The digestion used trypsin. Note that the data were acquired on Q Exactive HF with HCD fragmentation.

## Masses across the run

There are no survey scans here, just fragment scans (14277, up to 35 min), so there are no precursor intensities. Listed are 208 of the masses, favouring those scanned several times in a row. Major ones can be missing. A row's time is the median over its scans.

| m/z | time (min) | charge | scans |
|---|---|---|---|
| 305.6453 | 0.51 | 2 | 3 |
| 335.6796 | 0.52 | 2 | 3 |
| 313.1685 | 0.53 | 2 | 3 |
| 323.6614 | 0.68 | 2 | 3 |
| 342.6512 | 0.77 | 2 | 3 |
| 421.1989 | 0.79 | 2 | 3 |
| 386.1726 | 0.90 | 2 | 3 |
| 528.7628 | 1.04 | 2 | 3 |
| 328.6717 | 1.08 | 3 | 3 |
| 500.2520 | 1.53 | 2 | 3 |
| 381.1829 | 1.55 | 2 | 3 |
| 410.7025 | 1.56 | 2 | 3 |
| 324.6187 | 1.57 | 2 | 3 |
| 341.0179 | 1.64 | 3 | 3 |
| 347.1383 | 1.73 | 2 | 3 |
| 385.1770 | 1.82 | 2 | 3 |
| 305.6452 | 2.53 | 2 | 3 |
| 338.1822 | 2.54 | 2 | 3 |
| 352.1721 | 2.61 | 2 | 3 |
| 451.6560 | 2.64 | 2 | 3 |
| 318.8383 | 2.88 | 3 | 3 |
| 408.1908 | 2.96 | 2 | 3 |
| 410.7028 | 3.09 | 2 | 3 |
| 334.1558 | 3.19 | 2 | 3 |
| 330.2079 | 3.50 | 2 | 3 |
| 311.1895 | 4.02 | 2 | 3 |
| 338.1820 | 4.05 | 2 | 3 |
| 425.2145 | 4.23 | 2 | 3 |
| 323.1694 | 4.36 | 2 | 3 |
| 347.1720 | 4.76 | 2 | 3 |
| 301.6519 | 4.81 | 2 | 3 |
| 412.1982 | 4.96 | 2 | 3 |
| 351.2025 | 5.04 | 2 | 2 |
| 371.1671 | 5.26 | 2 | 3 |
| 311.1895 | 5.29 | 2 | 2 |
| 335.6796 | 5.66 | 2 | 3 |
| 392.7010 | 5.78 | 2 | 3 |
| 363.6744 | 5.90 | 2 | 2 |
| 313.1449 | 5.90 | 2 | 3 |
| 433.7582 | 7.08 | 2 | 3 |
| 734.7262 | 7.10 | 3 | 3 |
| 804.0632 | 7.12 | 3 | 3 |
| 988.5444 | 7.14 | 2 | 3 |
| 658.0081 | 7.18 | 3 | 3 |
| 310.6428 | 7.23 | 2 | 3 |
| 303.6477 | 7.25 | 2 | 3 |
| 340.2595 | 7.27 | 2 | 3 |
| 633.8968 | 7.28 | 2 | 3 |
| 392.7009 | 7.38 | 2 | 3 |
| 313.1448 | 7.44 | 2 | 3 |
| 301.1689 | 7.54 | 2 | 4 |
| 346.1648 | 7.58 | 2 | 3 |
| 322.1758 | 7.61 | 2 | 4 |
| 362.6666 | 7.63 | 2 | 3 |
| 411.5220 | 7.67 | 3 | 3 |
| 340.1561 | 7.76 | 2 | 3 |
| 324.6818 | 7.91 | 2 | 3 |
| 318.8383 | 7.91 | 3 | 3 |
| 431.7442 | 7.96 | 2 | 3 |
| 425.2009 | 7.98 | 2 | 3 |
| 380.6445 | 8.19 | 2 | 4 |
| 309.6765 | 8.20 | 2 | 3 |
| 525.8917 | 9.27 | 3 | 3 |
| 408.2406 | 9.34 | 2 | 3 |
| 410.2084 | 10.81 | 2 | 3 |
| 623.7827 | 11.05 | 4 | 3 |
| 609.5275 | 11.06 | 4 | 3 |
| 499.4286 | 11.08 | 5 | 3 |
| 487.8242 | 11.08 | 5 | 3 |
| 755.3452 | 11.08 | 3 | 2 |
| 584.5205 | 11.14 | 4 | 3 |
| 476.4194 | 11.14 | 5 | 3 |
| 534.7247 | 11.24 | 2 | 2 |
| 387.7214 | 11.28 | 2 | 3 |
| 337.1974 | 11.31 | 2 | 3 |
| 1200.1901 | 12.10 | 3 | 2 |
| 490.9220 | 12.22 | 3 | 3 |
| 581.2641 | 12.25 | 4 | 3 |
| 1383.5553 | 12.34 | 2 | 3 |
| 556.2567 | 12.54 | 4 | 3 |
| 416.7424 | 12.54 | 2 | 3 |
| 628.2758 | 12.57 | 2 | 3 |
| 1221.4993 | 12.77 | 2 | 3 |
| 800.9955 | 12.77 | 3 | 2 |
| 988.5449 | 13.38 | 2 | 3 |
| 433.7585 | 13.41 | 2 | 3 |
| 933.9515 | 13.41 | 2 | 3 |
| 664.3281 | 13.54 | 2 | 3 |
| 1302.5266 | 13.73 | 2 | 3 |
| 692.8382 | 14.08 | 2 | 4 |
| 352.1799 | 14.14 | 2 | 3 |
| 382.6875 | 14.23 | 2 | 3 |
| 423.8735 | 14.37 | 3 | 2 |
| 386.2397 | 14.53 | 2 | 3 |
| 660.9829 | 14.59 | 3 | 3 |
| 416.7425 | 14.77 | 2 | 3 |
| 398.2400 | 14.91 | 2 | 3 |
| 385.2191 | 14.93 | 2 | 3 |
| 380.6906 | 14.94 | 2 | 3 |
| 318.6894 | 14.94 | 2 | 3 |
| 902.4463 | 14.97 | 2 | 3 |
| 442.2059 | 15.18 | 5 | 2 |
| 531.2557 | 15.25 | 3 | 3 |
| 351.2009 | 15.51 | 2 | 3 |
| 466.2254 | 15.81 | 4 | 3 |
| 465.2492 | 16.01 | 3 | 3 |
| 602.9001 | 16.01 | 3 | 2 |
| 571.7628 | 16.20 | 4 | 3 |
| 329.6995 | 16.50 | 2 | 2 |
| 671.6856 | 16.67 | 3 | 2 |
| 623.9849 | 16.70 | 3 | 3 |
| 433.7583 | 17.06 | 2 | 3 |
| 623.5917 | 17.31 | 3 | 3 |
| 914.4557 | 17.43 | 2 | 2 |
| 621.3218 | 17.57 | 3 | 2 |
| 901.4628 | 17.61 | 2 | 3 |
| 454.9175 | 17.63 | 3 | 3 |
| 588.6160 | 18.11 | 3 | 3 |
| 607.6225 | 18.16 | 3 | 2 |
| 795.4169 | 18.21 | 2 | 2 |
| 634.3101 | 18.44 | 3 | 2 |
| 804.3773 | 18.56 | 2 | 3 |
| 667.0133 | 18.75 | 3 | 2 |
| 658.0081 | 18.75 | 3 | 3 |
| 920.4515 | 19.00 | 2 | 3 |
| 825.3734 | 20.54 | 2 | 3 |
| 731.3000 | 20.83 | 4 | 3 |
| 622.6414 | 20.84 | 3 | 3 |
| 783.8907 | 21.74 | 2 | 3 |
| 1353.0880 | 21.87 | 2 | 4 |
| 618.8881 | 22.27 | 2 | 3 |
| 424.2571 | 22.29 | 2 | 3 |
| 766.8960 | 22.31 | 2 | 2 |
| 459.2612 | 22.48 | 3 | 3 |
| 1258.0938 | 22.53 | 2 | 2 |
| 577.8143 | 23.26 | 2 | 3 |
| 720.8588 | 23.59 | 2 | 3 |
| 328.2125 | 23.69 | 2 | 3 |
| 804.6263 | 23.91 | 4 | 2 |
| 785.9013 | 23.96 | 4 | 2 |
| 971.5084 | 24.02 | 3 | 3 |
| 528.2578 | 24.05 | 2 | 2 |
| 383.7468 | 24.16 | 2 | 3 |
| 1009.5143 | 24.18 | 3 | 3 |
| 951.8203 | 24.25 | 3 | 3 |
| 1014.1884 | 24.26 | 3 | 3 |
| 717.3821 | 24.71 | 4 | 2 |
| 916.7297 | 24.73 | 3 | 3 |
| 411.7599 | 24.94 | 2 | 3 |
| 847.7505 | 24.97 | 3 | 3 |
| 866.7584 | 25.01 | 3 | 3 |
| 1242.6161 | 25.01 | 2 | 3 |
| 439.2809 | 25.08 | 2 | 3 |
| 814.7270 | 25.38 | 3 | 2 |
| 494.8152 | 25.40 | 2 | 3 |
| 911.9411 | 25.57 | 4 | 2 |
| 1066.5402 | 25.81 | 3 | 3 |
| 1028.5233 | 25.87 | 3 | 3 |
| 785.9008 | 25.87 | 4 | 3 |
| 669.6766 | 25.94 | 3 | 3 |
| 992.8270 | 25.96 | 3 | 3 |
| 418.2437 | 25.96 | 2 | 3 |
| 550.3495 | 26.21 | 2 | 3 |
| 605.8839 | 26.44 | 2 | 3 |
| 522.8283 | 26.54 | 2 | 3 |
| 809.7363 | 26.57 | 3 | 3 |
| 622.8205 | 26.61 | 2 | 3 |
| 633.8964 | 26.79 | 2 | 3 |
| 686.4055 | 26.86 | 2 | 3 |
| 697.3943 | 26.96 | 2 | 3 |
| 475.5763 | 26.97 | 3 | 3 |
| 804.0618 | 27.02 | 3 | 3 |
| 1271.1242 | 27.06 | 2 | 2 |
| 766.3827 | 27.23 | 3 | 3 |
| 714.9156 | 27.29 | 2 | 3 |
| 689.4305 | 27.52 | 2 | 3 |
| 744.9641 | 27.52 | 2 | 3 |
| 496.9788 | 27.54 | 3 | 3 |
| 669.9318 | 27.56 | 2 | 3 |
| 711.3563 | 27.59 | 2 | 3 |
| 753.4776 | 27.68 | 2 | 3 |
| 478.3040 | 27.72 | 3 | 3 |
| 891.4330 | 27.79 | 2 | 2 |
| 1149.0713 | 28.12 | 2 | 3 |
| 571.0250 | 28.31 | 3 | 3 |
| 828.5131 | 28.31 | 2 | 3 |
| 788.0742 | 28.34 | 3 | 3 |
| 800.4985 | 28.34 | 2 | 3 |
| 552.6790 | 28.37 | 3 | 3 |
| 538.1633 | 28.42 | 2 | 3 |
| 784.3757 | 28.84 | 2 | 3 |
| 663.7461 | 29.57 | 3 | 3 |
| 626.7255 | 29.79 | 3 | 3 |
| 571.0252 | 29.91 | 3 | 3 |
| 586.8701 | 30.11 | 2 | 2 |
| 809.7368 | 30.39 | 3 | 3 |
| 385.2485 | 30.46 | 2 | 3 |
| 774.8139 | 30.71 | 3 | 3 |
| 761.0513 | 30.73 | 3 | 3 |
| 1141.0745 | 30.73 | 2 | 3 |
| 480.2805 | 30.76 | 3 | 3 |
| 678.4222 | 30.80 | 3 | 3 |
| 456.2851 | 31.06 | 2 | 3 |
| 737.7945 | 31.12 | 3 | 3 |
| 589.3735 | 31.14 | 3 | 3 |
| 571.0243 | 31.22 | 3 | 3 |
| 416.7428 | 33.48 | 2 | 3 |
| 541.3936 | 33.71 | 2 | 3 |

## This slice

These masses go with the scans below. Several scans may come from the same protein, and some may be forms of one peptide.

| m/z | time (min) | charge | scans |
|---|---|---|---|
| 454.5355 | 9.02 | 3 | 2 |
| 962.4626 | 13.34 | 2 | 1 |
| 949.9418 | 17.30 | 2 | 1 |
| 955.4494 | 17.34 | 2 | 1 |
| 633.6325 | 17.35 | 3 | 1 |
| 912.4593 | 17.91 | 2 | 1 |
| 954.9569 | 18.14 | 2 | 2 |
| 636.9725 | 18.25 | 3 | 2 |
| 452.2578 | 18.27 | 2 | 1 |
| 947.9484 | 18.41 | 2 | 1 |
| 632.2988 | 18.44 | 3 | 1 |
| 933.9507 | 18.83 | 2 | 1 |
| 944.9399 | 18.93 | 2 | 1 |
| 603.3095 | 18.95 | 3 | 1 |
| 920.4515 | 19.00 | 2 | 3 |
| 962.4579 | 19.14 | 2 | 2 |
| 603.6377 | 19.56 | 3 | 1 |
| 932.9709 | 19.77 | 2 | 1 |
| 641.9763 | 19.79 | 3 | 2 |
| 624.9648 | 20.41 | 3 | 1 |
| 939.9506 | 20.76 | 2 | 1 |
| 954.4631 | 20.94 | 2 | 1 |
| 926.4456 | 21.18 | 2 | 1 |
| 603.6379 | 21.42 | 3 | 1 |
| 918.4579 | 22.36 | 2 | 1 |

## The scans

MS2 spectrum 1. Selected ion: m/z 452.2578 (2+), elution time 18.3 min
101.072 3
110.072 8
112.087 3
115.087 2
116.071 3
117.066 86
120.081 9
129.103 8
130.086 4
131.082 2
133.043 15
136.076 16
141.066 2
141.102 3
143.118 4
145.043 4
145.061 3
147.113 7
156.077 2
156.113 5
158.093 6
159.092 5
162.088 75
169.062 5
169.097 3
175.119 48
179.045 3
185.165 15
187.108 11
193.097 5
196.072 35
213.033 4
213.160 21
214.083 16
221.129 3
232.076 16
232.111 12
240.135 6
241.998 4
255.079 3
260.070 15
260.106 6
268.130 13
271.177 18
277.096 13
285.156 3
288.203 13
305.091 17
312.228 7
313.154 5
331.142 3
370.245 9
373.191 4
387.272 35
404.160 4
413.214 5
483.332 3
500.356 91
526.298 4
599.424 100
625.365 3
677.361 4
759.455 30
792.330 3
Best hit: [Carbamidomethyl]-SC[Carbamidomethyl]VIVIR [fairly confident]
Labelled peaks: R-NH3 immonium at 112.087, a1 at 117.066, C(cam) immonium at 133.043, b1 at 145.061, y1-NH3 at 158.093, y1 at 175.119, internal VI-CO at 185.165, internal VI at 213.160, internal C[Carbamidomethyl]V-CO at 232.111, internal C[Carbamidomethyl]V at 260.106, y2-NH3 at 271.177, a2 at 277.096, y2 at 288.203, b2 at 305.091, internal VIV at 312.228, y3-NH3 at 370.245, internal C[Carbamidomethyl]VI at 373.191, y3 at 387.272, b3 at 404.160, y4-NH3 at 483.332, y4 at 500.356, y5 at 599.424, y6 at 759.455

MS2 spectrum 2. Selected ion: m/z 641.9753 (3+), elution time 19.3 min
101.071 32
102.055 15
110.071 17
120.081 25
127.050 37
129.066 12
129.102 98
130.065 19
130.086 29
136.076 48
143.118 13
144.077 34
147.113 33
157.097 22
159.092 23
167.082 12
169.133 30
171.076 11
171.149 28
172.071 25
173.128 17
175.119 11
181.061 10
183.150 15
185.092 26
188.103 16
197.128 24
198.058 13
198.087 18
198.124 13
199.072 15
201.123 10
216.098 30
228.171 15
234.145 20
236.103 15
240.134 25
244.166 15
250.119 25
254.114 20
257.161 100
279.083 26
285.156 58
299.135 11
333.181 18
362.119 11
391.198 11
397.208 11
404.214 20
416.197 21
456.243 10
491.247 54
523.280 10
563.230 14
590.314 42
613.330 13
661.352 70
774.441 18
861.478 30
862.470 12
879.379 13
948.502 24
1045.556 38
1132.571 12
Best hit: [Carbamidomethyl]-NIMM[Oxidation]TQSPSSLAVSAGEK [fairly confident]
Labelled peaks: Q immonium at 101.071, E immonium at 102.055, internal AG at 129.066, y1-H2O at 129.102, y1-NH3 at 130.086, a1 at 144.077, y1 at 147.113, internal SP-CO at 157.097, internal SP-H2O at 167.082, b1 at 172.071, internal SL-CO at 173.128, internal SP at 185.092, internal QS-CO at 188.103, internal QS-H2O at 198.087, internal SL at 201.123, internal QS at 216.098, a2 at 257.161, internal MM[Oxidation] at 279.083, b2 at 285.156, y3 at 333.181, y4 at 404.214, b3 at 416.197, internal PSSLA at 456.243, y5 at 491.247, y11^2 at 523.280, b4 at 563.230, y6 at 590.314, y7 at 661.352, y8 at 774.441, b7 at 879.379, y10 at 948.502, y11 at 1045.556

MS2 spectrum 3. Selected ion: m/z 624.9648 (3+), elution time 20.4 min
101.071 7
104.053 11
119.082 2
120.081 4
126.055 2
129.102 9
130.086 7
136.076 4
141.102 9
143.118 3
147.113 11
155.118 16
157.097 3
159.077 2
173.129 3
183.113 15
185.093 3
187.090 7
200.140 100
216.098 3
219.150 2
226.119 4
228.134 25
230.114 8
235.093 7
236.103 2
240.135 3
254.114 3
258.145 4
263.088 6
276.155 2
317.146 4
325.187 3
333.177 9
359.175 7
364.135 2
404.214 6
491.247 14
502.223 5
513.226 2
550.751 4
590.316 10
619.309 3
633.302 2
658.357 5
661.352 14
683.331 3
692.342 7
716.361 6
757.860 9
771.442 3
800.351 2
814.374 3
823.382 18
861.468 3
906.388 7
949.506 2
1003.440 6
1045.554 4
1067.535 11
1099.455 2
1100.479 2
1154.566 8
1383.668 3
Best hit: no confident match

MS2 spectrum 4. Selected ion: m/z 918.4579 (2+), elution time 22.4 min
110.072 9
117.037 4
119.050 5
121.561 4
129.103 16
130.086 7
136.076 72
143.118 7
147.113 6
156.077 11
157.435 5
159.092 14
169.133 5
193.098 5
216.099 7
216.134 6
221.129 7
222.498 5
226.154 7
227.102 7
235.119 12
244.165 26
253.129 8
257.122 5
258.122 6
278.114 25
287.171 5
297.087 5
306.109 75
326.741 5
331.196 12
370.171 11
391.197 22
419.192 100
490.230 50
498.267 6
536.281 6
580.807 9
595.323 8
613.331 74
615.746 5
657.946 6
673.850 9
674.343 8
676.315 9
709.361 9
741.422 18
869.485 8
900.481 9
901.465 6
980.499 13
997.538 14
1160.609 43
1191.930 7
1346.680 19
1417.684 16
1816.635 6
Best hit: [Formyl]-NYLAWYQQKPGQSPK [fairly confident]
Labelled peaks: y1-H2O at 129.103, y1-NH3 at 130.086, Y immonium at 136.076, y1 at 147.113, W immonium at 159.092, internal QS at 216.099, y2-H2O at 226.154, y2 at 244.165, internal AW at 258.122, a2 at 278.114, b2 at 306.109, y3 at 331.196, internal PGQS at 370.171, a3 at 391.197, b3 at 419.192, b4 at 490.230, y5-H2O at 498.267, y10^2 at 580.807, y6-H2O at 595.323, y6 at 613.331, y11^2 at 673.850, b5 at 676.315, y12^2 at 709.361, y7 at 741.422, y8 at 869.485, y9-NH3 at 980.499, y9 at 997.538, y10 at 1160.609, y11 at 1346.680

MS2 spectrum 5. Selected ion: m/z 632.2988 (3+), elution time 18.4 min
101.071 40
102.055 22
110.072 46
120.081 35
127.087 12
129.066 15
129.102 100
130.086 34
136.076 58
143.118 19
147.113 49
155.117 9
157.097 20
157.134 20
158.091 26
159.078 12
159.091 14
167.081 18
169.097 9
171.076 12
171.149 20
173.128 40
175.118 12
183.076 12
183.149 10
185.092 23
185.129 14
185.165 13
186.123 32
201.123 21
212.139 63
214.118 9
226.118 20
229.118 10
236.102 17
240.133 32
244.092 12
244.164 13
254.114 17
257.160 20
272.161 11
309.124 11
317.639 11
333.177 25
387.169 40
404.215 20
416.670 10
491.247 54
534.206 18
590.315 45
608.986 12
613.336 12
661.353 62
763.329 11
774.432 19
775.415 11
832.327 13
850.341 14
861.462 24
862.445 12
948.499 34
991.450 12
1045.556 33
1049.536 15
Against scan 2, this peptide measures about 29.03 Da lighter. The peaks in common include that scan's y3, y4, y5, y6, y7, y8, y10 and y11. Moved by the same mass: that scan's b3 to 387.169, b4 to 534.206, b7 to 850.341.
Best hit: [Formyl]-NIMM[Oxidation]TQSPSSLAVSAGEK [fairly confident]
Labelled peaks: Q immonium at 101.071, E immonium at 102.055, y1-H2O at 129.102, y1-NH3 at 130.086, y1 at 147.113, internal SLA at 272.161, y3 at 333.177, b3 at 387.169, y4 at 404.215, y5 at 491.247, b4 at 534.206, y6 at 590.315, y7 at 661.353, y8 at 774.432, b7-H2O at 832.327, b7 at 850.341, y9 at 861.462, y10 at 948.499, y11 at 1045.556

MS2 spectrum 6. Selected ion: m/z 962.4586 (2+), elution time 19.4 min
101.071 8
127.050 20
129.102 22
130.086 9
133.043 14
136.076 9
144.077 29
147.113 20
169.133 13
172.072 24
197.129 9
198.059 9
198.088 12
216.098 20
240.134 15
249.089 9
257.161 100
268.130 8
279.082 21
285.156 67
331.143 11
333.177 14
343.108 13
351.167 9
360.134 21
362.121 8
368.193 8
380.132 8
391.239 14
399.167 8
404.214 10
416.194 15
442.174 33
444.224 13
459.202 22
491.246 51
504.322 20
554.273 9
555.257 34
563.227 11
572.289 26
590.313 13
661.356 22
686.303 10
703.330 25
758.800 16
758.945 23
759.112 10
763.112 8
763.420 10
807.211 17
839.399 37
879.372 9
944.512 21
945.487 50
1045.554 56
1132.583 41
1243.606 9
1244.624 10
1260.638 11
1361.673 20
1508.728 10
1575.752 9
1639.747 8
Same neutral mass as scan 2, in a different charge state and at about the same time. Shared peaks include scan 2's b7, y1, y3, y4, y5, y6, y7 and y11.
Best hit: [Carbamidomethyl]-NIMM[Oxidation]TQSPSSLAVSAGEK [leaning]
Labelled peaks: Q immonium at 101.071, y1-H2O at 129.102, y1-NH3 at 130.086, a1 at 144.077, y1 at 147.113, b1 at 172.072, internal QS-H2O at 198.088, internal QS at 216.098, internal M[Oxidation]T at 249.089, a2 at 257.161, b2-NH3 at 268.130, internal MM[Oxidation] at 279.082, b2 at 285.156, y3 at 333.177, internal MM[Oxidation]T-H2O at 362.121, internal MM[Oxidation]T at 380.132, b3-NH3 at 399.167, y4 at 404.214, b3 at 416.194, y5 at 491.246, b4 at 563.227, y6 at 590.313, y7 at 661.356, b7 at 879.372, y11 at 1045.554, y12 at 1132.583, y13-NH3 at 1243.606, y13 at 1260.638, y14 at 1361.673, y15 at 1508.728, y16 at 1639.747

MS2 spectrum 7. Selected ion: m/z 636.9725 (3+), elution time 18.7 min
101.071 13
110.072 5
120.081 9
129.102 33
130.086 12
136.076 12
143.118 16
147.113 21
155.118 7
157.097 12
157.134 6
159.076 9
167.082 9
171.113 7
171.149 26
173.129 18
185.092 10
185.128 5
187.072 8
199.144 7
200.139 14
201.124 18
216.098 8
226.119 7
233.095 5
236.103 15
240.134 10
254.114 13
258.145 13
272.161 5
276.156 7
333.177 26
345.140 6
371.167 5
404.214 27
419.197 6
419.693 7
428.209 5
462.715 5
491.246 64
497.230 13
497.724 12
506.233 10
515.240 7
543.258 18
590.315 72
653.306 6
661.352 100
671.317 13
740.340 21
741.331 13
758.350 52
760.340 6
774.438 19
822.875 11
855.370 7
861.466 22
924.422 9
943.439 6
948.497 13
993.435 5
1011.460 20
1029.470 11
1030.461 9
Against scan 2, this peptide measures about 15.01 Da lighter. Recurring here: that scan's y1, y3, y4, y5, y6, y7, y8 and y10.
Best hit: [Acetyl]-NIMM[Oxidation]TQSPSSLAVSAGEK [tentative]; alternatively [Acetyl]-NIM[Oxidation]MTQSPSSLAVSAGEK [tentative]
Labelled peaks under the best match: Q immonium at 101.071, y1-H2O at 129.102, y1-NH3 at 130.086, internal AV-CO at 143.118, y1 at 147.113, internal SP-CO at 157.097, internal LA-CO at 157.134, internal SA at 159.076, internal SP-H2O at 167.082, internal AV at 171.113, internal SL-CO at 173.129, internal SP at 185.092, internal LA at 185.128, internal GE at 187.072, internal SL at 201.124, internal QS at 216.098, y2-H2O at 258.145, internal SLA at 272.161, y2 at 276.156, y3 at 333.177, internal SAGE at 345.140, y4 at 404.214, y5 at 491.246, y6 at 590.315, y7 at 661.352, y8 at 774.438, y9 at 861.466, y10 at 948.497

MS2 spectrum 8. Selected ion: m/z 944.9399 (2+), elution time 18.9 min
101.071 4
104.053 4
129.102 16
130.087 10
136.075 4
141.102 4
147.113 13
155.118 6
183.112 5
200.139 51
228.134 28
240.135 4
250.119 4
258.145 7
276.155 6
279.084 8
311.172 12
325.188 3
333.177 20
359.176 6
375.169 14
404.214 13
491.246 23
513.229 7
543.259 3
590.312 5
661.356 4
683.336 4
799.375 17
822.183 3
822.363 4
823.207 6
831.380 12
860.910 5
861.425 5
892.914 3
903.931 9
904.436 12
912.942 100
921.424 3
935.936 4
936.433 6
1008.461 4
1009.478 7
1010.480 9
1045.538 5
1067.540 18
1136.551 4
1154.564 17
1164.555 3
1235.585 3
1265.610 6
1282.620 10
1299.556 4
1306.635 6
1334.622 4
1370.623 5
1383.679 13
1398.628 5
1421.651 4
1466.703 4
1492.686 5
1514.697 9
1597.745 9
Best hit: not identified

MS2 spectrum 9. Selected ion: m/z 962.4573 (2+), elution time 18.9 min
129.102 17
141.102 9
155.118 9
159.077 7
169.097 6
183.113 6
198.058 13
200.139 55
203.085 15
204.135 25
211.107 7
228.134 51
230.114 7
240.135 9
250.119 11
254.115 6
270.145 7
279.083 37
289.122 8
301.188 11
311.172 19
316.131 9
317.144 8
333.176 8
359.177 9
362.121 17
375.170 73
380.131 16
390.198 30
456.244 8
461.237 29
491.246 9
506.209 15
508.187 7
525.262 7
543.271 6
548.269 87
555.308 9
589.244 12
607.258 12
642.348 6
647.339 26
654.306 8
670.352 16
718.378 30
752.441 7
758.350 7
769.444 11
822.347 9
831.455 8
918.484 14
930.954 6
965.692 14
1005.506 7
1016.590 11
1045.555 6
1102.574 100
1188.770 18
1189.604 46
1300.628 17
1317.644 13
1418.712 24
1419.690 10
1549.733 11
Best hit: NIM[Oxidation]MTQSPSSLAVSAGE[Carbamidomethyl]K [tentative]; alternatively NIM[Oxidation]MTQSPSSLAVSAGEK[Carbamidomethyl] [doubtful]
Labelled peaks under the best match: y1-H2O at 129.102, internal SA at 159.077, a2 at 200.139, b2-NH3 at 211.107, b2 at 228.134, internal TQ at 230.114, internal M[Oxidation]M at 279.083, b3-CH4SO at 311.172, internal TQS at 317.144, y2 at 333.176, internal M[Oxidation]MT-H2O at 362.121, b3 at 375.170, internal M[Oxidation]MT at 380.131, y3 at 390.198, internal PSSLA at 456.244, y4 at 461.237, b4 at 506.209, internal M[Oxidation]MTQ at 508.187, y11-NH3^2 at 543.271, y5 at 548.269, b5-H2O at 589.244, b5 at 607.258, y6 at 647.339, y7 at 718.378, b7-CH4SO at 758.350, b7 at 822.347, y8 at 831.455, y9 at 918.484, y10 at 1005.506, y11 at 1102.574, y12 at 1189.604, y13-NH3 at 1300.628, y14 at 1418.712, y15 at 1549.733

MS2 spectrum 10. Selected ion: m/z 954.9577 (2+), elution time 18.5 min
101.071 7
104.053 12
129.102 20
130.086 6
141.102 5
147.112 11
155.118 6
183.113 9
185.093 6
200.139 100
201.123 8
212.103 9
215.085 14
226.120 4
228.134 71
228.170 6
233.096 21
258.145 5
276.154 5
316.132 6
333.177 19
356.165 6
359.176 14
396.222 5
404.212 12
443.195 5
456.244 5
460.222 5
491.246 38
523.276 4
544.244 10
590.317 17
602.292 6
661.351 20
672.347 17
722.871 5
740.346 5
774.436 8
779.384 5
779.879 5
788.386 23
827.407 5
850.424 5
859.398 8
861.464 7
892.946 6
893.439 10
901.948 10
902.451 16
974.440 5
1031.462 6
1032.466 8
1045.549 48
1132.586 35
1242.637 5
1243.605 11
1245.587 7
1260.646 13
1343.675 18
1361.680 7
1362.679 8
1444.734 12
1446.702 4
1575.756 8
Relative to scan 2, this peptide measures about 15.00 Da lighter. Recurring here: that scan's y3, y4, y5, y6, y7, y8, y11 and y11^2.
Best hit: [Acetyl]-NIMM[Oxidation]TQSPSSLAVSAGEK [tentative]; alternatively [Acetyl]-NIM[Oxidation]MTQSPSSLAVSAGEK [tentative]
Labelled peaks under the best match: Q immonium at 101.071, M immonium at 104.053, y1-H2O at 129.102, y1-NH3 at 130.086, y1 at 147.112, y2-H2O at 258.145, y2 at 276.154, y3 at 333.177, y4 at 404.212, internal PSSLA at 456.244, y5 at 491.246, y11^2 at 523.276, y6 at 590.317, y7 at 661.351, y14-H2O^2 at 672.347, y8 at 774.436, y9 at 861.464, y11 at 1045.549, y12 at 1132.586, y13-H2O at 1242.637, y13-NH3 at 1243.605, y13 at 1260.646, y14-H2O at 1343.675, y14 at 1361.680, y14+i at 1362.679, y15-CH4SO at 1444.734, y16-CH4SO at 1575.756

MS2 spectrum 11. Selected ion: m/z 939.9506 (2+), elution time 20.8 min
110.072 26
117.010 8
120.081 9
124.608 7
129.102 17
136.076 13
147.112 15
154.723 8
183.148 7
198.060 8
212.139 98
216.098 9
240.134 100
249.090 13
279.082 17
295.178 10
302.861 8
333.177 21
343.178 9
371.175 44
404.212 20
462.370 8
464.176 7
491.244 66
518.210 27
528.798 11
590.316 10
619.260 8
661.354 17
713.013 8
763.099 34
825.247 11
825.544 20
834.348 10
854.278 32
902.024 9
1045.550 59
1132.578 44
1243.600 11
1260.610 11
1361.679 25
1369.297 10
Compared with scan 5, this peptide measures about 15.99 Da lighter. Recurring here: scan 5's y1, y3, y4, y5, y6, y7 and y11. Moved by the same mass: that scan's b4 to 518.210, b7 to 834.348.
Best hit: [Formyl]-NIMMTQSPSSLAVSAGEK [leaning]
Labelled peaks: y1-H2O at 129.102, y1 at 147.112, internal SAG at 216.098, y3 at 333.177, y4 at 404.212, y5 at 491.244, b4 at 518.210, y6 at 590.316, b5 at 619.260, y7 at 661.354, b7 at 834.348, y11 at 1045.550, y12 at 1132.578, y13-NH3 at 1243.600, y14 at 1361.679

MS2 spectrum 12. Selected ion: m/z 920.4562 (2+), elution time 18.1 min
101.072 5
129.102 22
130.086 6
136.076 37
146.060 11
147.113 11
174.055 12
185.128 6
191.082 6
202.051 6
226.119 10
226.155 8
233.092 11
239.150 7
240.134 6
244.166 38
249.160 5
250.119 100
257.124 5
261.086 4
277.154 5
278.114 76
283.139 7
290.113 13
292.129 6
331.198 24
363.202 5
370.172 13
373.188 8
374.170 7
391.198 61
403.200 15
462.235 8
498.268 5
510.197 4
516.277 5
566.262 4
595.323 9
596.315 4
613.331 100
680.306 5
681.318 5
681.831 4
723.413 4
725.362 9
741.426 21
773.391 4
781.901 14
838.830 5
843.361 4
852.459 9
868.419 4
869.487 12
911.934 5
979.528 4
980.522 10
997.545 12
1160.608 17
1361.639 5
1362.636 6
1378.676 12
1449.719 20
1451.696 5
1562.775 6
Against scan 4, this peptide measures about 4.00 Da heavier. Shared peaks include scan 4's y1, y2, y3, y6, y7, y8, y9 and y10. Shifted by that mass: scan 4's b5 to 680.306.
Best hit: NYLAW[Dioxidation]YQQKPGQSPK [fairly confident]
Labelled peaks: Q immonium at 101.072, y1-H2O at 129.102, y1-NH3 at 130.086, Y immonium at 136.076, y1 at 147.113, internal LA at 185.128, y2-H2O at 226.155, y2 at 244.166, internal YL-CO at 249.160, a2 at 250.119, internal QQ at 257.124, b2-NH3 at 261.086, internal YL at 277.154, b2 at 278.114, internal PGQ at 283.139, internal AW[Dioxidation] at 290.113, internal YQ at 292.129, y3 at 331.198, a3 at 363.202, internal PGQS at 370.172, b3-H2O at 373.188, b3-NH3 at 374.170, b3 at 391.198, internal LAW[Dioxidation] at 403.200, b4 at 462.235, y5-H2O at 498.268, internal W[Dioxidation]YQ at 510.197, y5 at 516.277, internal YLAW[Dioxidation] at 566.262, y6-H2O at 595.323, y6 at 613.331, b5 at 680.306, y7-H2O at 723.413, y12^2 at 725.362, y7 at 741.426, y13-NH3^2 at 773.391, y13^2 at 781.901, b6 at 843.361, y8-NH3 at 852.459, y8 at 869.487, precursor-NH3^2 at 911.934, y9-H2O at 979.528, y9-NH3 at 980.522, y9 at 997.545, y10 at 1160.608, y11-NH3 at 1361.639, y11-NH3+i at 1362.636, y11 at 1378.676, y12 at 1449.719

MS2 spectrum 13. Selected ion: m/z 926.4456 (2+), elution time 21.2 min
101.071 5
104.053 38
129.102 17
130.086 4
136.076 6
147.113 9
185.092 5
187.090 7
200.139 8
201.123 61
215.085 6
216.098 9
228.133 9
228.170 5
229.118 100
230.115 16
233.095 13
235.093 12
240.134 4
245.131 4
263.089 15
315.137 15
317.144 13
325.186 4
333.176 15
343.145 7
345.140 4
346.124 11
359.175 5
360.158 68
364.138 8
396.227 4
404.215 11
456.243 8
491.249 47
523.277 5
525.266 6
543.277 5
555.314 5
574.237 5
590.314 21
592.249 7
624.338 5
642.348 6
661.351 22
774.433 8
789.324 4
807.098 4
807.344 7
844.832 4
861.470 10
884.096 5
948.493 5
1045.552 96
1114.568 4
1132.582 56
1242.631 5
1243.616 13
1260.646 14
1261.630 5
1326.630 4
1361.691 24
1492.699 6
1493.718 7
Compared with scan 2, the neutral mass is about 72.03 Da lighter. Recurring here: that scan's y4, y5, y6, y7, y8, y10, y11 and y11^2. Shifted by that mass: that scan's b7 to 807.344.
Best hit: N[Deamidated]IMMTQSPSSLAVSAGEK [confident]
Labelled peaks: Q immonium at 101.071, M immonium at 104.053, y1-H2O at 129.102, y1-NH3 at 130.086, y1 at 147.113, internal SP at 185.092, a2 at 201.123, internal MT-H2O at 215.085, internal QS at 216.098, b2 at 229.118, internal TQ at 230.115, internal MT at 233.095, internal MM-CO at 235.093, internal IM at 245.131, internal MM at 263.089, internal TQS at 317.144, y3 at 333.176, internal SAGE at 345.140, internal MMT-H2O at 346.124, b3 at 360.158, internal MMT at 364.138, y4 at 404.215, internal PSSLA at 456.243, y5 at 491.249, y11^2 at 523.277, internal PSSLAV at 555.314, b5-H2O at 574.237, y6 at 590.314, b5 at 592.249, y7 at 661.351, y8 at 774.433, b7-H2O at 789.324, b7 at 807.344, y9 at 861.470, y10 at 948.493, y11 at 1045.552, y12-H2O at 1114.568, y12 at 1132.582, y13-H2O at 1242.631, y13-NH3 at 1243.616, y13 at 1260.646, y14 at 1361.691

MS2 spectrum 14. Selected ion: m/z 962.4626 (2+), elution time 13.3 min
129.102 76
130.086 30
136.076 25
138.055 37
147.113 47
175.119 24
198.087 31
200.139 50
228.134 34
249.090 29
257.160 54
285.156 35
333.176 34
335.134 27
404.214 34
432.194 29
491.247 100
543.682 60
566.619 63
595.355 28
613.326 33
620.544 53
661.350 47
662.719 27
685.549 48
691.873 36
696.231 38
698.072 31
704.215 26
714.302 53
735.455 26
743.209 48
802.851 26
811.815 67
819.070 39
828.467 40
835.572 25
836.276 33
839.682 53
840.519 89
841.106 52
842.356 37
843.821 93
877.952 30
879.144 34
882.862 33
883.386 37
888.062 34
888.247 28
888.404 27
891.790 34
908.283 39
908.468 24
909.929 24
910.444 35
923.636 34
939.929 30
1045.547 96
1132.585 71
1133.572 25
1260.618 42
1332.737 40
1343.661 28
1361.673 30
Same neutral mass as scan 2, in a different charge state, but 6 min earlier. A modification may sit on another residue here, which would move the fragments between the two sites. Recurring here: that scan's b2, y1, y3, y4, y5, y7 and y11.
Best hit: [Carbamidomethyl]-NIM[Oxidation]MTQSPSSLAVSAGEK [leaning]
Labelled peaks: y1-H2O at 129.102, y1-NH3 at 130.086, y1 at 147.113, a2 at 257.160, b2 at 285.156, y3 at 333.176, y4 at 404.214, b3 at 432.194, y5 at 491.247, y7 at 661.350, y11 at 1045.547, y12 at 1132.585, y14-H2O at 1343.661, y14 at 1361.673

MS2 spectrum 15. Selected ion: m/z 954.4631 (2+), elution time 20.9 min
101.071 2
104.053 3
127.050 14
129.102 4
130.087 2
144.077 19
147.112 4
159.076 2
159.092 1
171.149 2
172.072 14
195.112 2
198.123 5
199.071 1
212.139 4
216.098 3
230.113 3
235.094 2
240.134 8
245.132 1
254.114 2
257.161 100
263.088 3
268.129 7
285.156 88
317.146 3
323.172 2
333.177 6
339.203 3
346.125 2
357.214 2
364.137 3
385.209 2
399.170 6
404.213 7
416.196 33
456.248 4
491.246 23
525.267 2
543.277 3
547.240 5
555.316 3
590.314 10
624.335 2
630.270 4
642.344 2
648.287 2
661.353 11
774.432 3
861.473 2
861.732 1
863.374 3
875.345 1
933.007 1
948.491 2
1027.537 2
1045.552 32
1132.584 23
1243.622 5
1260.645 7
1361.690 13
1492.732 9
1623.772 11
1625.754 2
Against scan 2, the neutral mass is about 15.99 Da lighter. The peaks in common include scan 2's y3, y4, y5, y6, y7, y8, y10 and y11. Shifted by that mass: that scan's b4 to 547.240, b7 to 863.374.
Best hit: [Carbamidomethyl]-NIMMTQSPSSLAVSAGEK [leaning]
Labelled peaks: Q immonium at 101.071, M immonium at 104.053, y1-H2O at 129.102, y1-NH3 at 130.087, a1 at 144.077, y1 at 147.112, internal SA at 159.076, b1 at 172.072, internal QS at 216.098, internal TQ at 230.113, internal MM-CO at 235.094, internal IM at 245.132, a2 at 257.161, internal MM at 263.088, b2-NH3 at 268.129, b2 at 285.156, internal TQS at 317.146, y3 at 333.177, internal MMT-H2O at 346.125, internal MMT at 364.137, internal PSSL at 385.209, b3-NH3 at 399.170, y4 at 404.213, b3 at 416.196, internal PSSLA at 456.248, y5 at 491.246, b4 at 547.240, internal PSSLAV at 555.316, y6 at 590.314, b5-H2O at 630.270, b5 at 648.287, y7 at 661.353, y8 at 774.432, y9 at 861.473, b7 at 863.374, y10 at 948.491, y11-H2O at 1027.537, y11 at 1045.552, y12 at 1132.584, y13-NH3 at 1243.622, y13 at 1260.645, y14 at 1361.690, y15 at 1492.732, y16 at 1623.772

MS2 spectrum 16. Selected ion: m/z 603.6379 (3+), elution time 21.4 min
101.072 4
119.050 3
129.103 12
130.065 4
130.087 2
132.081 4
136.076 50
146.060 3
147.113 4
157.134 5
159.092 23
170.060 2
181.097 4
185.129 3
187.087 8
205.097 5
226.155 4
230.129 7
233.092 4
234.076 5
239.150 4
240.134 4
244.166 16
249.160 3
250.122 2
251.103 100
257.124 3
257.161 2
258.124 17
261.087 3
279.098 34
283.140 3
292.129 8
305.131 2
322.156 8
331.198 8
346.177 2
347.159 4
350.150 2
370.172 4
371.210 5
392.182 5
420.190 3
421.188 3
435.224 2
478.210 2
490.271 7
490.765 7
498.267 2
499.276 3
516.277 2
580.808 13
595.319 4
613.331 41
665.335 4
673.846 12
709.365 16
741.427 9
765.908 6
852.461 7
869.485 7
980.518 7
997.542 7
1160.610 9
Against scan 4, this peptide measures about 27.01 Da lighter. Recurring here: scan 4's y6, y7, y8, y9, y10, y10^2, y11^2 and y12^2. Moved by the same mass: scan 4's b2 to 279.098, b3 to 392.182.
Best hit: N[Deamidated]YLAWYQQKPGQSPK [confident]
Labelled peaks: Q immonium at 101.072, y1-H2O at 129.103, y1-NH3 at 130.087, Y immonium at 136.076, y1 at 147.113, internal LA-CO at 157.134, W immonium at 159.092, internal LA at 185.129, y2-H2O at 226.155, y4^2 at 230.129, y2 at 244.166, a2 at 251.103, internal QQ at 257.124, internal QK at 257.161, internal AW at 258.124, b2-H2O at 261.087, b2 at 279.098, internal PGQ at 283.140, internal YQ at 292.129, internal WY-CO at 322.156, y3 at 331.198, internal WY at 350.150, internal PGQS at 370.172, internal LAW at 371.210, b3 at 392.182, internal YQQ at 420.190, internal AWY at 421.188, internal WYQ at 478.210, y9-H2O^2 at 490.271, y9-NH3^2 at 490.765, y5-H2O at 498.267, y9^2 at 499.276, y5 at 516.277, y10^2 at 580.808, y6-H2O at 595.319, y6 at 613.331, y11-NH3^2 at 665.335, y11^2 at 673.846, y12^2 at 709.365, y7 at 741.427, y13^2 at 765.908, y8-NH3 at 852.461, y8 at 869.485, y9-NH3 at 980.518, y9 at 997.542, y10 at 1160.610

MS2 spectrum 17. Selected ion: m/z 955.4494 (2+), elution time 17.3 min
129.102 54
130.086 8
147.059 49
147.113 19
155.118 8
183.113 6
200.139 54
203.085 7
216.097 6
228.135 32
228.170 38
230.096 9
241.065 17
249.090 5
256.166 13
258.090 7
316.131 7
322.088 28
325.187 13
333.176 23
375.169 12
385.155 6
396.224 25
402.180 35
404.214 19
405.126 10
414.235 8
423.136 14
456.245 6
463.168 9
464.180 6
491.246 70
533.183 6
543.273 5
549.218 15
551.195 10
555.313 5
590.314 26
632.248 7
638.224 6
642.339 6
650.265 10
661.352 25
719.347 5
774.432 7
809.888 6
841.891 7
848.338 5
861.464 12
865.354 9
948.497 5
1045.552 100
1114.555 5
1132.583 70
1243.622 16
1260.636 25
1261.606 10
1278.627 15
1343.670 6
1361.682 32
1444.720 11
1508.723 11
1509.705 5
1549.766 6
Best hit: unidentified

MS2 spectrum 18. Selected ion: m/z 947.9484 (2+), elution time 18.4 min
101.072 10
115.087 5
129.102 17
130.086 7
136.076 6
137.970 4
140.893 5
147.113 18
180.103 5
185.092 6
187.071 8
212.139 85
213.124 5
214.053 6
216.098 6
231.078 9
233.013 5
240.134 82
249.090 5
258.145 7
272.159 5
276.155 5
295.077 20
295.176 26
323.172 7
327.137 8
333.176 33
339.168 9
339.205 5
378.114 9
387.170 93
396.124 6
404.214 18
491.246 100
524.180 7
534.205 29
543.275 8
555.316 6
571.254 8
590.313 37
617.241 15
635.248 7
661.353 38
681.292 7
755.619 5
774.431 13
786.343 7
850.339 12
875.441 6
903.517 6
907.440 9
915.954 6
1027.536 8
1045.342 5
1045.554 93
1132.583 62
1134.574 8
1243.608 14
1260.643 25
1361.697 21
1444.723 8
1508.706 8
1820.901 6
The same neutral mass as scan 5, at another charge and at about the same time. The peaks in common include that scan's y1, y3, y4, y5, y6, y7, y8 and y11.
Best hit: [Formyl]-NIMM[Oxidation]TQSPSSLAVSAGEK [fairly confident]
Labelled peaks: Q immonium at 101.072, y1-H2O at 129.102, y1-NH3 at 130.086, y1 at 147.113, internal SP at 185.092, internal GE at 187.071, internal QS at 216.098, internal M[Oxidation]T-H2O at 231.078, internal M[Oxidation]T at 249.090, y2-H2O at 258.145, internal SLA at 272.159, y2 at 276.155, y3 at 333.176, b3 at 387.170, y4 at 404.214, y5 at 491.246, b4 at 534.205, internal PSSLAV at 555.316, b5-CH4SO at 571.254, y6 at 590.313, b5-H2O at 617.241, b5 at 635.248, y7 at 661.353, y8 at 774.431, b7-CH4SO at 786.343, b7 at 850.339, precursor-CH4SO^2 at 915.954, y11-H2O at 1027.536, y11 at 1045.554, y12 at 1132.583, y13-NH3 at 1243.608, y13 at 1260.643, y14 at 1361.697, y15-CH4SO at 1444.723, y15 at 1508.706

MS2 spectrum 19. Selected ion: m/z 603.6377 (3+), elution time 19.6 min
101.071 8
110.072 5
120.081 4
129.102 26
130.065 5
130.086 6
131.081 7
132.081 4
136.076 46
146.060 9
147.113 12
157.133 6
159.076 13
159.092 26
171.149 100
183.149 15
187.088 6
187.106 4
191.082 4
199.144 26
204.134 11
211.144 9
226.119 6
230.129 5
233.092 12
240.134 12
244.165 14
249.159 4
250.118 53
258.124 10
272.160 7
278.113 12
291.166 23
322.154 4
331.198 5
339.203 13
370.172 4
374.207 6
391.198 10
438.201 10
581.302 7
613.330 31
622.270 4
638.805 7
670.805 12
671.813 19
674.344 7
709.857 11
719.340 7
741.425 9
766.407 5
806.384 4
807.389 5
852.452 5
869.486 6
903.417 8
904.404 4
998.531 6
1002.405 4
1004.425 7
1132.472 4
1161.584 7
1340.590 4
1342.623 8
The same precursor as scan 16, but 2 min earlier. A modification may sit on another residue here, which would move the fragments between the two sites. The peaks in common include scan 16's y1, y2, y3, y4^2, y6, y7 and y8.
Best hit: NYLAWYQ[Deamidated]QKPGQSPK [fairly confident]
Labelled peaks: Q immonium at 101.071, y1-H2O at 129.102, y1-NH3 at 130.086, Y immonium at 136.076, y1 at 147.113, W immonium at 159.092, y4^2 at 230.129, y2 at 244.165, a2 at 250.118, b2 at 278.113, y3 at 331.198, internal PGQS at 370.172, b3 at 391.198, y10^2 at 581.302, y6 at 613.330, b10-NH3^2 at 638.805, y11^2 at 674.344, y12^2 at 709.857, y7 at 741.425, y13^2 at 766.407, y8-NH3 at 852.452, y8 at 869.486, y9 at 998.531, y10 at 1161.584

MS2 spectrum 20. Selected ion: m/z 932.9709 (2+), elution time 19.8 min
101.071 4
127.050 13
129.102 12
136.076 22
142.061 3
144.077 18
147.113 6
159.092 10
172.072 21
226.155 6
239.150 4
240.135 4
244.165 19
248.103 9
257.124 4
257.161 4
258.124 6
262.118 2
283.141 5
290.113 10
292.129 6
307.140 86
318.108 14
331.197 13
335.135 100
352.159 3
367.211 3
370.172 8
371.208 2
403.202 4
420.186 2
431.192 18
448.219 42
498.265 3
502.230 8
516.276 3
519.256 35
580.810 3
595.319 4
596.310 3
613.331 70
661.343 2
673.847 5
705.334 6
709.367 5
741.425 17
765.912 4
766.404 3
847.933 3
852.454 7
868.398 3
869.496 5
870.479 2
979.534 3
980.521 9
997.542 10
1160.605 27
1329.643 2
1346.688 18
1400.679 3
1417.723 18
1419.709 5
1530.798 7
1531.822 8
Against scan 12, this peptide measures about 25.03 Da heavier. Recurring here: scan 12's y1, y2, y3, y5, y6, y7, y9 and y10. Moved by the same mass: that scan's b5 to 705.334, b6 to 868.398.
Best hit: [Carbamidomethyl]-NYLAWYQQKPGQSPK [fairly confident]
Labelled peaks: Q immonium at 101.071, y1-H2O at 129.102, Y immonium at 136.076, a1 at 144.077, y1 at 147.113, W immonium at 159.092, b1 at 172.072, y2-H2O at 226.155, y2 at 244.165, internal QQ at 257.124, internal QK at 257.161, internal AW at 258.124, internal PGQ at 283.141, internal YQ at 292.129, a2 at 307.140, b2-NH3 at 318.108, y3 at 331.197, b2 at 335.135, internal PGQS at 370.172, internal LAW at 371.208, internal YQQ at 420.186, b3-NH3 at 431.192, b3 at 448.219, y5-H2O at 498.265, b4-NH3 at 502.230, y5 at 516.276, b4 at 519.256, y10^2 at 580.810, y6-H2O at 595.319, y6 at 613.331, y11^2 at 673.847, b5 at 705.334, y12^2 at 709.367, y7 at 741.425, y13^2 at 765.912, y8-NH3 at 852.454, b6 at 868.398, y9-H2O at 979.534, y9-NH3 at 980.521, y9 at 997.542, y10 at 1160.605, y11 at 1346.688, y12 at 1417.723, y13 at 1530.798

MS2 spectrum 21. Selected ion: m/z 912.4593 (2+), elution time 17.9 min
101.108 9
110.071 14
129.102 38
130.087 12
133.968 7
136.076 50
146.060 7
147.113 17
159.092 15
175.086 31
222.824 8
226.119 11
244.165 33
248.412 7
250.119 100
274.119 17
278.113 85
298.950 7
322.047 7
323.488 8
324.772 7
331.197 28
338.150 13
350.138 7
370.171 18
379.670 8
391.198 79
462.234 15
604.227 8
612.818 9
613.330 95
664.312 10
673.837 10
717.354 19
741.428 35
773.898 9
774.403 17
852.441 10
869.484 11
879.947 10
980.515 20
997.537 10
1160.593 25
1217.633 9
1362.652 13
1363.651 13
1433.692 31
Compared with scan 20, the neutral mass is about 41.02 Da lighter. Shared peaks include that scan's y1, y2, y3, y6, y7, y9 and y10. Shifted by that mass: scan 20's b5 to 664.312.
Best hit: NYLAW[Oxidation]YQQKPGQSPK [leaning]
Labelled peaks: K immonium at 101.108, y1-H2O at 129.102, y1-NH3 at 130.087, Y immonium at 136.076, y1 at 147.113, W immonium at 159.092, y2 at 244.165, a2 at 250.119, internal AW[Oxidation] at 274.119, b2 at 278.113, y3 at 331.197, internal PGQS at 370.171, b3 at 391.198, b4 at 462.234, y6 at 613.330, b5 at 664.312, y12^2 at 717.354, y7 at 741.428, y13^2 at 773.898, y8-NH3 at 852.441, y8 at 869.484, y9-NH3 at 980.515, y9 at 997.537, y10 at 1160.593, y12 at 1433.692

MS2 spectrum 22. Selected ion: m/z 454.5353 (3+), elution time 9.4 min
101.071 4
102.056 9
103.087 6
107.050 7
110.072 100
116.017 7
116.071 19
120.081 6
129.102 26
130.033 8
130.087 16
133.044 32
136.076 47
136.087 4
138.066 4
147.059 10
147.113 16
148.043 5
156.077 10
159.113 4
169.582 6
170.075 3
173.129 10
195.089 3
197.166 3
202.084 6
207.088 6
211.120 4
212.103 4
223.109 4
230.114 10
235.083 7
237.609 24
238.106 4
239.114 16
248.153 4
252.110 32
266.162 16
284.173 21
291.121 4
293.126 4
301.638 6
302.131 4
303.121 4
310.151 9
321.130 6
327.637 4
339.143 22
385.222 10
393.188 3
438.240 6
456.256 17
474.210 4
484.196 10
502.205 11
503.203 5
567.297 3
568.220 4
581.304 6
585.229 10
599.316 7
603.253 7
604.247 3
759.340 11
Best hit: HNSYTC[Carbamidomethyl]E[Methyl]ATHK [fairly confident]
Labelled peaks: H immonium at 110.072, y1-H2O at 129.102, y1-NH3 at 130.087, C(cam) immonium at 133.044, Y immonium at 136.076, y1 at 147.113, b3^2 at 170.075, internal NS at 202.084, internal TH-CO at 211.120, b2-NH3 at 235.083, internal TH at 239.114, b2 at 252.110, y2-H2O at 266.162, y2 at 284.173, b5-H2O^2 at 293.126, b5^2 at 302.131, internal ATH at 310.151, b3-H2O at 321.130, b3 at 339.143, y3 at 385.222, y4 at 456.256, a4 at 474.210, b4-H2O at 484.196, b4 at 502.205, y5-H2O at 581.304, y5 at 599.316, b5 at 603.253, y6 at 759.340

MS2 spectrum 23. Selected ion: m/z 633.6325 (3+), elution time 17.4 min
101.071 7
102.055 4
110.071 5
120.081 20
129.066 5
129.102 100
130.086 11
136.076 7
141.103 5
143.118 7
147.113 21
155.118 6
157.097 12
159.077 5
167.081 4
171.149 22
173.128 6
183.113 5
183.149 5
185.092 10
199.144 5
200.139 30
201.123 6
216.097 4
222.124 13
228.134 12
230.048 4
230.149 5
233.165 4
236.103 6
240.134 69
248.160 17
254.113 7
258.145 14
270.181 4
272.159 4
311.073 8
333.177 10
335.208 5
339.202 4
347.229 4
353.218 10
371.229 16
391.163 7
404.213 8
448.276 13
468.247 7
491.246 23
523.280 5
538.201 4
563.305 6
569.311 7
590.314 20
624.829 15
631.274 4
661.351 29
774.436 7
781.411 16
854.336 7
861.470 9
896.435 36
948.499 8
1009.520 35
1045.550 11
Relative to scan 2, this peptide measures about 25.03 Da lighter. Recurring here: scan 2's y4, y5, y6, y7, y8, y10, y11 and y11^2. Moved by the same mass: that scan's b3 to 391.163, b4 to 538.201, b7 to 854.336.
Best hit: NIM[Dioxidation]M[Oxidation]TQSPSSLAVSAGEK [fairly confident]
Labelled peaks: Q immonium at 101.071, E immonium at 102.055, y1-H2O at 129.102, y1-NH3 at 130.086, y1 at 147.113, a2 at 200.139, internal SAG at 216.097, b2 at 228.134, y2-H2O at 258.145, internal SLA at 272.159, y3 at 333.177, internal SLAV at 371.229, b3 at 391.163, y4 at 404.213, y5 at 491.246, y11^2 at 523.280, b4 at 538.201, y6 at 590.314, y7 at 661.351, y8 at 774.436, b7 at 854.336, y9 at 861.470, y10 at 948.499, y11 at 1045.550

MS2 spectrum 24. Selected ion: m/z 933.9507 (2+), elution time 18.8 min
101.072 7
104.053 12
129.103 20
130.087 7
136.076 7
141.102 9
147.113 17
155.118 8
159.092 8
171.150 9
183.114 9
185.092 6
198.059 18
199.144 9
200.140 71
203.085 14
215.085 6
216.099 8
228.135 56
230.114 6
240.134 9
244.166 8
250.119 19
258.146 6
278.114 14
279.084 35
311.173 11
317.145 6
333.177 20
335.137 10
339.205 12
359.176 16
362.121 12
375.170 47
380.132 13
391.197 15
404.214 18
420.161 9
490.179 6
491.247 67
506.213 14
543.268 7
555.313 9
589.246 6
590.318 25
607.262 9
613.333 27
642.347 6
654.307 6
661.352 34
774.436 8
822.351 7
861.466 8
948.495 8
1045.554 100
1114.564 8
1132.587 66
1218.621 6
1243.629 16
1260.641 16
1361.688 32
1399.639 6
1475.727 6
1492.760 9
Against scan 2, this peptide measures about 57.02 Da lighter. Shared peaks include that scan's y3, y4, y5, y6, y7, y8, y10 and y11. Shifted by that mass: scan 2's b2 to 228.135, b4 to 506.213, b7 to 822.351.
Best hit: NIM[Oxidation]MTQSPSSLAVSAGEK [tentative]; alternatively NIMM[Oxidation]TQSPSSLAVSAGEK [tentative]
Labelled peaks under the best match: Q immonium at 101.072, M immonium at 104.053, y1-H2O at 129.103, y1-NH3 at 130.087, y1 at 147.113, internal SP at 185.092, a2 at 200.140, internal QS at 216.099, b2 at 228.135, internal TQ at 230.114, y2-H2O at 258.146, internal M[Oxidation]M at 279.084, b3-CH4SO at 311.173, internal TQS at 317.145, y3 at 333.177, internal M[Oxidation]MT-H2O at 362.121, b3 at 375.170, internal M[Oxidation]MT at 380.132, y4 at 404.214, y5 at 491.247, b4 at 506.213, internal PSSLAV at 555.313, b5-H2O at 589.246, y6 at 590.318, b5 at 607.262, y7 at 661.352, y8 at 774.436, b7 at 822.351, y9 at 861.466, y10 at 948.495, y11 at 1045.554, y12-H2O at 1114.564, y12 at 1132.587, y13-NH3 at 1243.629, y13 at 1260.641, y14 at 1361.688

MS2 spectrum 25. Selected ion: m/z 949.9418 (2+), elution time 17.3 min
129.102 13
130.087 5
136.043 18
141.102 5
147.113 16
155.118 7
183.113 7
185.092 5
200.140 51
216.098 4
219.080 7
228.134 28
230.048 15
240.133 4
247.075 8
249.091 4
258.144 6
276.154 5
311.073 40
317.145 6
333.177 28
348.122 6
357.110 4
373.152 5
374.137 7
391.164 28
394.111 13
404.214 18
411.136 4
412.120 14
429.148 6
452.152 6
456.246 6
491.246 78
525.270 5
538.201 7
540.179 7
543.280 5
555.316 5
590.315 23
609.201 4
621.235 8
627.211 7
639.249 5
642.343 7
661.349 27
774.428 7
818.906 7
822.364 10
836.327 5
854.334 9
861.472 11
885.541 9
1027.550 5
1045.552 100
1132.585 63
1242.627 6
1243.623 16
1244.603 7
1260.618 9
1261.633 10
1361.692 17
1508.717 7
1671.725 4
Same neutral mass as scan 23, in a different charge state and at about the same time. Shared peaks include scan 23's y3, y4, y5, y6, y7, y8, y9 and y11.
Best hit: NIM[Dioxidation]M[Oxidation]TQSPSSLAVSAGEK [fairly confident]
Labelled peaks: y1-H2O at 129.102, y1-NH3 at 130.087, y1 at 147.113, internal SP at 185.092, a2 at 200.140, internal QS at 216.098, b2 at 228.134, internal M[Oxidation]T at 249.091, y2-H2O at 258.144, y2 at 276.154, internal M[Dioxidation]M[Oxidation] at 311.073, internal TQS at 317.145, y3 at 333.177, b3-H2O at 373.152, b3-NH3 at 374.137, b3 at 391.164, internal M[Dioxidation]M[Oxidation]T-H2O at 394.111, y4 at 404.214, internal M[Dioxidation]M[Oxidation]T at 412.120, internal PSSLA at 456.246, y5 at 491.246, b4 at 538.201, internal M[Dioxidation]M[Oxidation]TQ at 540.179, internal PSSLAV at 555.316, y6 at 590.315, b5-H2O at 621.235, b5 at 639.249, y7 at 661.349, y8 at 774.428, b7-H2O at 836.327, b7 at 854.334, y9 at 861.472, y11-H2O at 1027.550, y11 at 1045.552, y12 at 1132.585, y13-H2O at 1242.627, y13-NH3 at 1243.623, y14 at 1361.692, y15 at 1508.717

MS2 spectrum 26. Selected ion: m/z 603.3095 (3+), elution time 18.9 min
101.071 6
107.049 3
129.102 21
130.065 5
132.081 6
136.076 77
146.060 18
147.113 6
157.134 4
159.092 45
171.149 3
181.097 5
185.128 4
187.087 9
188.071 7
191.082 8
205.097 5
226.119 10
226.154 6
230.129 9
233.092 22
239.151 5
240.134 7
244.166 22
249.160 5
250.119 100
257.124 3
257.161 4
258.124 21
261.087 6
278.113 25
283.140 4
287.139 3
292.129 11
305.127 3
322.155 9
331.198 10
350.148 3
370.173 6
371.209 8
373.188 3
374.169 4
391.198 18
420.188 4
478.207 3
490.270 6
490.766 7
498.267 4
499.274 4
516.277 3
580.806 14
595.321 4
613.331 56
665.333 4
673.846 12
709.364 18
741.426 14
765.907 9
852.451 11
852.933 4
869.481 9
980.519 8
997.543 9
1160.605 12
Relative to scan 20, the neutral mass is about 57.02 Da lighter. The peaks in common include that scan's y6, y7, y9, y10, y10^2, y11^2, y12^2 and y13^2. Moved by the same mass: scan 20's b2 to 278.113, b3 to 391.198.
Best hit: NYLAWYQQKPGQSPK [confident]
Labelled peaks: Q immonium at 101.071, y1-H2O at 129.102, Y immonium at 136.076, y1 at 147.113, internal LA-CO at 157.134, W immonium at 159.092, internal LA at 185.128, y2-H2O at 226.154, y4^2 at 230.129, y2 at 244.166, a2 at 250.119, internal QQ at 257.124, internal QK at 257.161, internal AW at 258.124, b2-NH3 at 261.087, b2 at 278.113, internal PGQ at 283.140, internal YQ at 292.129, internal WY-CO at 322.155, y3 at 331.198, internal WY at 350.148, internal PGQS at 370.173, internal LAW at 371.209, b3-H2O at 373.188, b3-NH3 at 374.169, b3 at 391.198, internal YQQ at 420.188, internal WYQ at 478.207, y9-H2O^2 at 490.270, y9-NH3^2 at 490.766, y5-H2O at 498.267, y9^2 at 499.274, y5 at 516.277, y10^2 at 580.806, y6-H2O at 595.321, y6 at 613.331, y11-NH3^2 at 665.333, y11^2 at 673.846, y12^2 at 709.364, y7 at 741.426, y13^2 at 765.907, y8-NH3 at 852.451, y8 at 869.481, y9-NH3 at 980.519, y9 at 997.543, y10 at 1160.605

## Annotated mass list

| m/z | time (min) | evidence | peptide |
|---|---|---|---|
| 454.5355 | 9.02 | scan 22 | HNSYTC[Carbamidomethyl]E[Methyl]ATHK |
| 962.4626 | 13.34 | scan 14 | [Carbamidomethyl]-NIM[Oxidation]MTQSPSSLAVSAGEK (uncertain) |
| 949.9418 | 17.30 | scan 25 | NIM[Dioxidation]M[Oxidation]TQSPSSLAVSAGEK |
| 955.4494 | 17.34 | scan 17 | unknown |
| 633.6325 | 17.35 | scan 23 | NIM[Dioxidation]M[Oxidation]TQSPSSLAVSAGEK |
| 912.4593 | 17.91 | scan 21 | NYLAW[Oxidation]YQQKPGQSPK (uncertain) |
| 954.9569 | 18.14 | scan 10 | [Acetyl]-NIMM[Oxidation]TQSPSSLAVSAGEK (site uncertain) |
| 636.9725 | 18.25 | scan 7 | [Acetyl]-NIMM[Oxidation]TQSPSSLAVSAGEK (site uncertain) |
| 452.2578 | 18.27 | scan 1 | [Carbamidomethyl]-SC[Carbamidomethyl]VIVIR |
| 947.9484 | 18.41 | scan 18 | [Formyl]-NIMM[Oxidation]TQSPSSLAVSAGEK |
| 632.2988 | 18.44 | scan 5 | [Formyl]-NIMM[Oxidation]TQSPSSLAVSAGEK |
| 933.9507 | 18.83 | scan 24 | NIM[Oxidation]MTQSPSSLAVSAGEK (site uncertain) |
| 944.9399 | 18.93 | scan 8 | unknown |
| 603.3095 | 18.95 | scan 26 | NYLAWYQQKPGQSPK |
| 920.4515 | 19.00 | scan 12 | NYLAW[Dioxidation]YQQKPGQSPK |
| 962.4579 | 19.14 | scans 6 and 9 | [Carbamidomethyl]-NIMM[Oxidation]TQSPSSLAVSAGEK (uncertain) |
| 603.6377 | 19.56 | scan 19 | NYLAWYQ[Deamidated]QKPGQSPK |
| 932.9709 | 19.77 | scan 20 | [Carbamidomethyl]-NYLAWYQQKPGQSPK |
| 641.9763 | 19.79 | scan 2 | [Carbamidomethyl]-NIMM[Oxidation]TQSPSSLAVSAGEK |
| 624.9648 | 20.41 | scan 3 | unknown |
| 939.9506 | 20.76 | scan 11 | [Formyl]-NIMMTQSPSSLAVSAGEK (uncertain) |
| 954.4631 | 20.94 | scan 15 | [Carbamidomethyl]-NIMMTQSPSSLAVSAGEK (uncertain) |
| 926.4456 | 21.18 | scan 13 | N[Deamidated]IMMTQSPSSLAVSAGEK |
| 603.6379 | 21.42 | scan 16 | N[Deamidated]YLAWYQQKPGQSPK |
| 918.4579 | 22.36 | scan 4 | [Formyl]-NYLAWYQQKPGQSPK |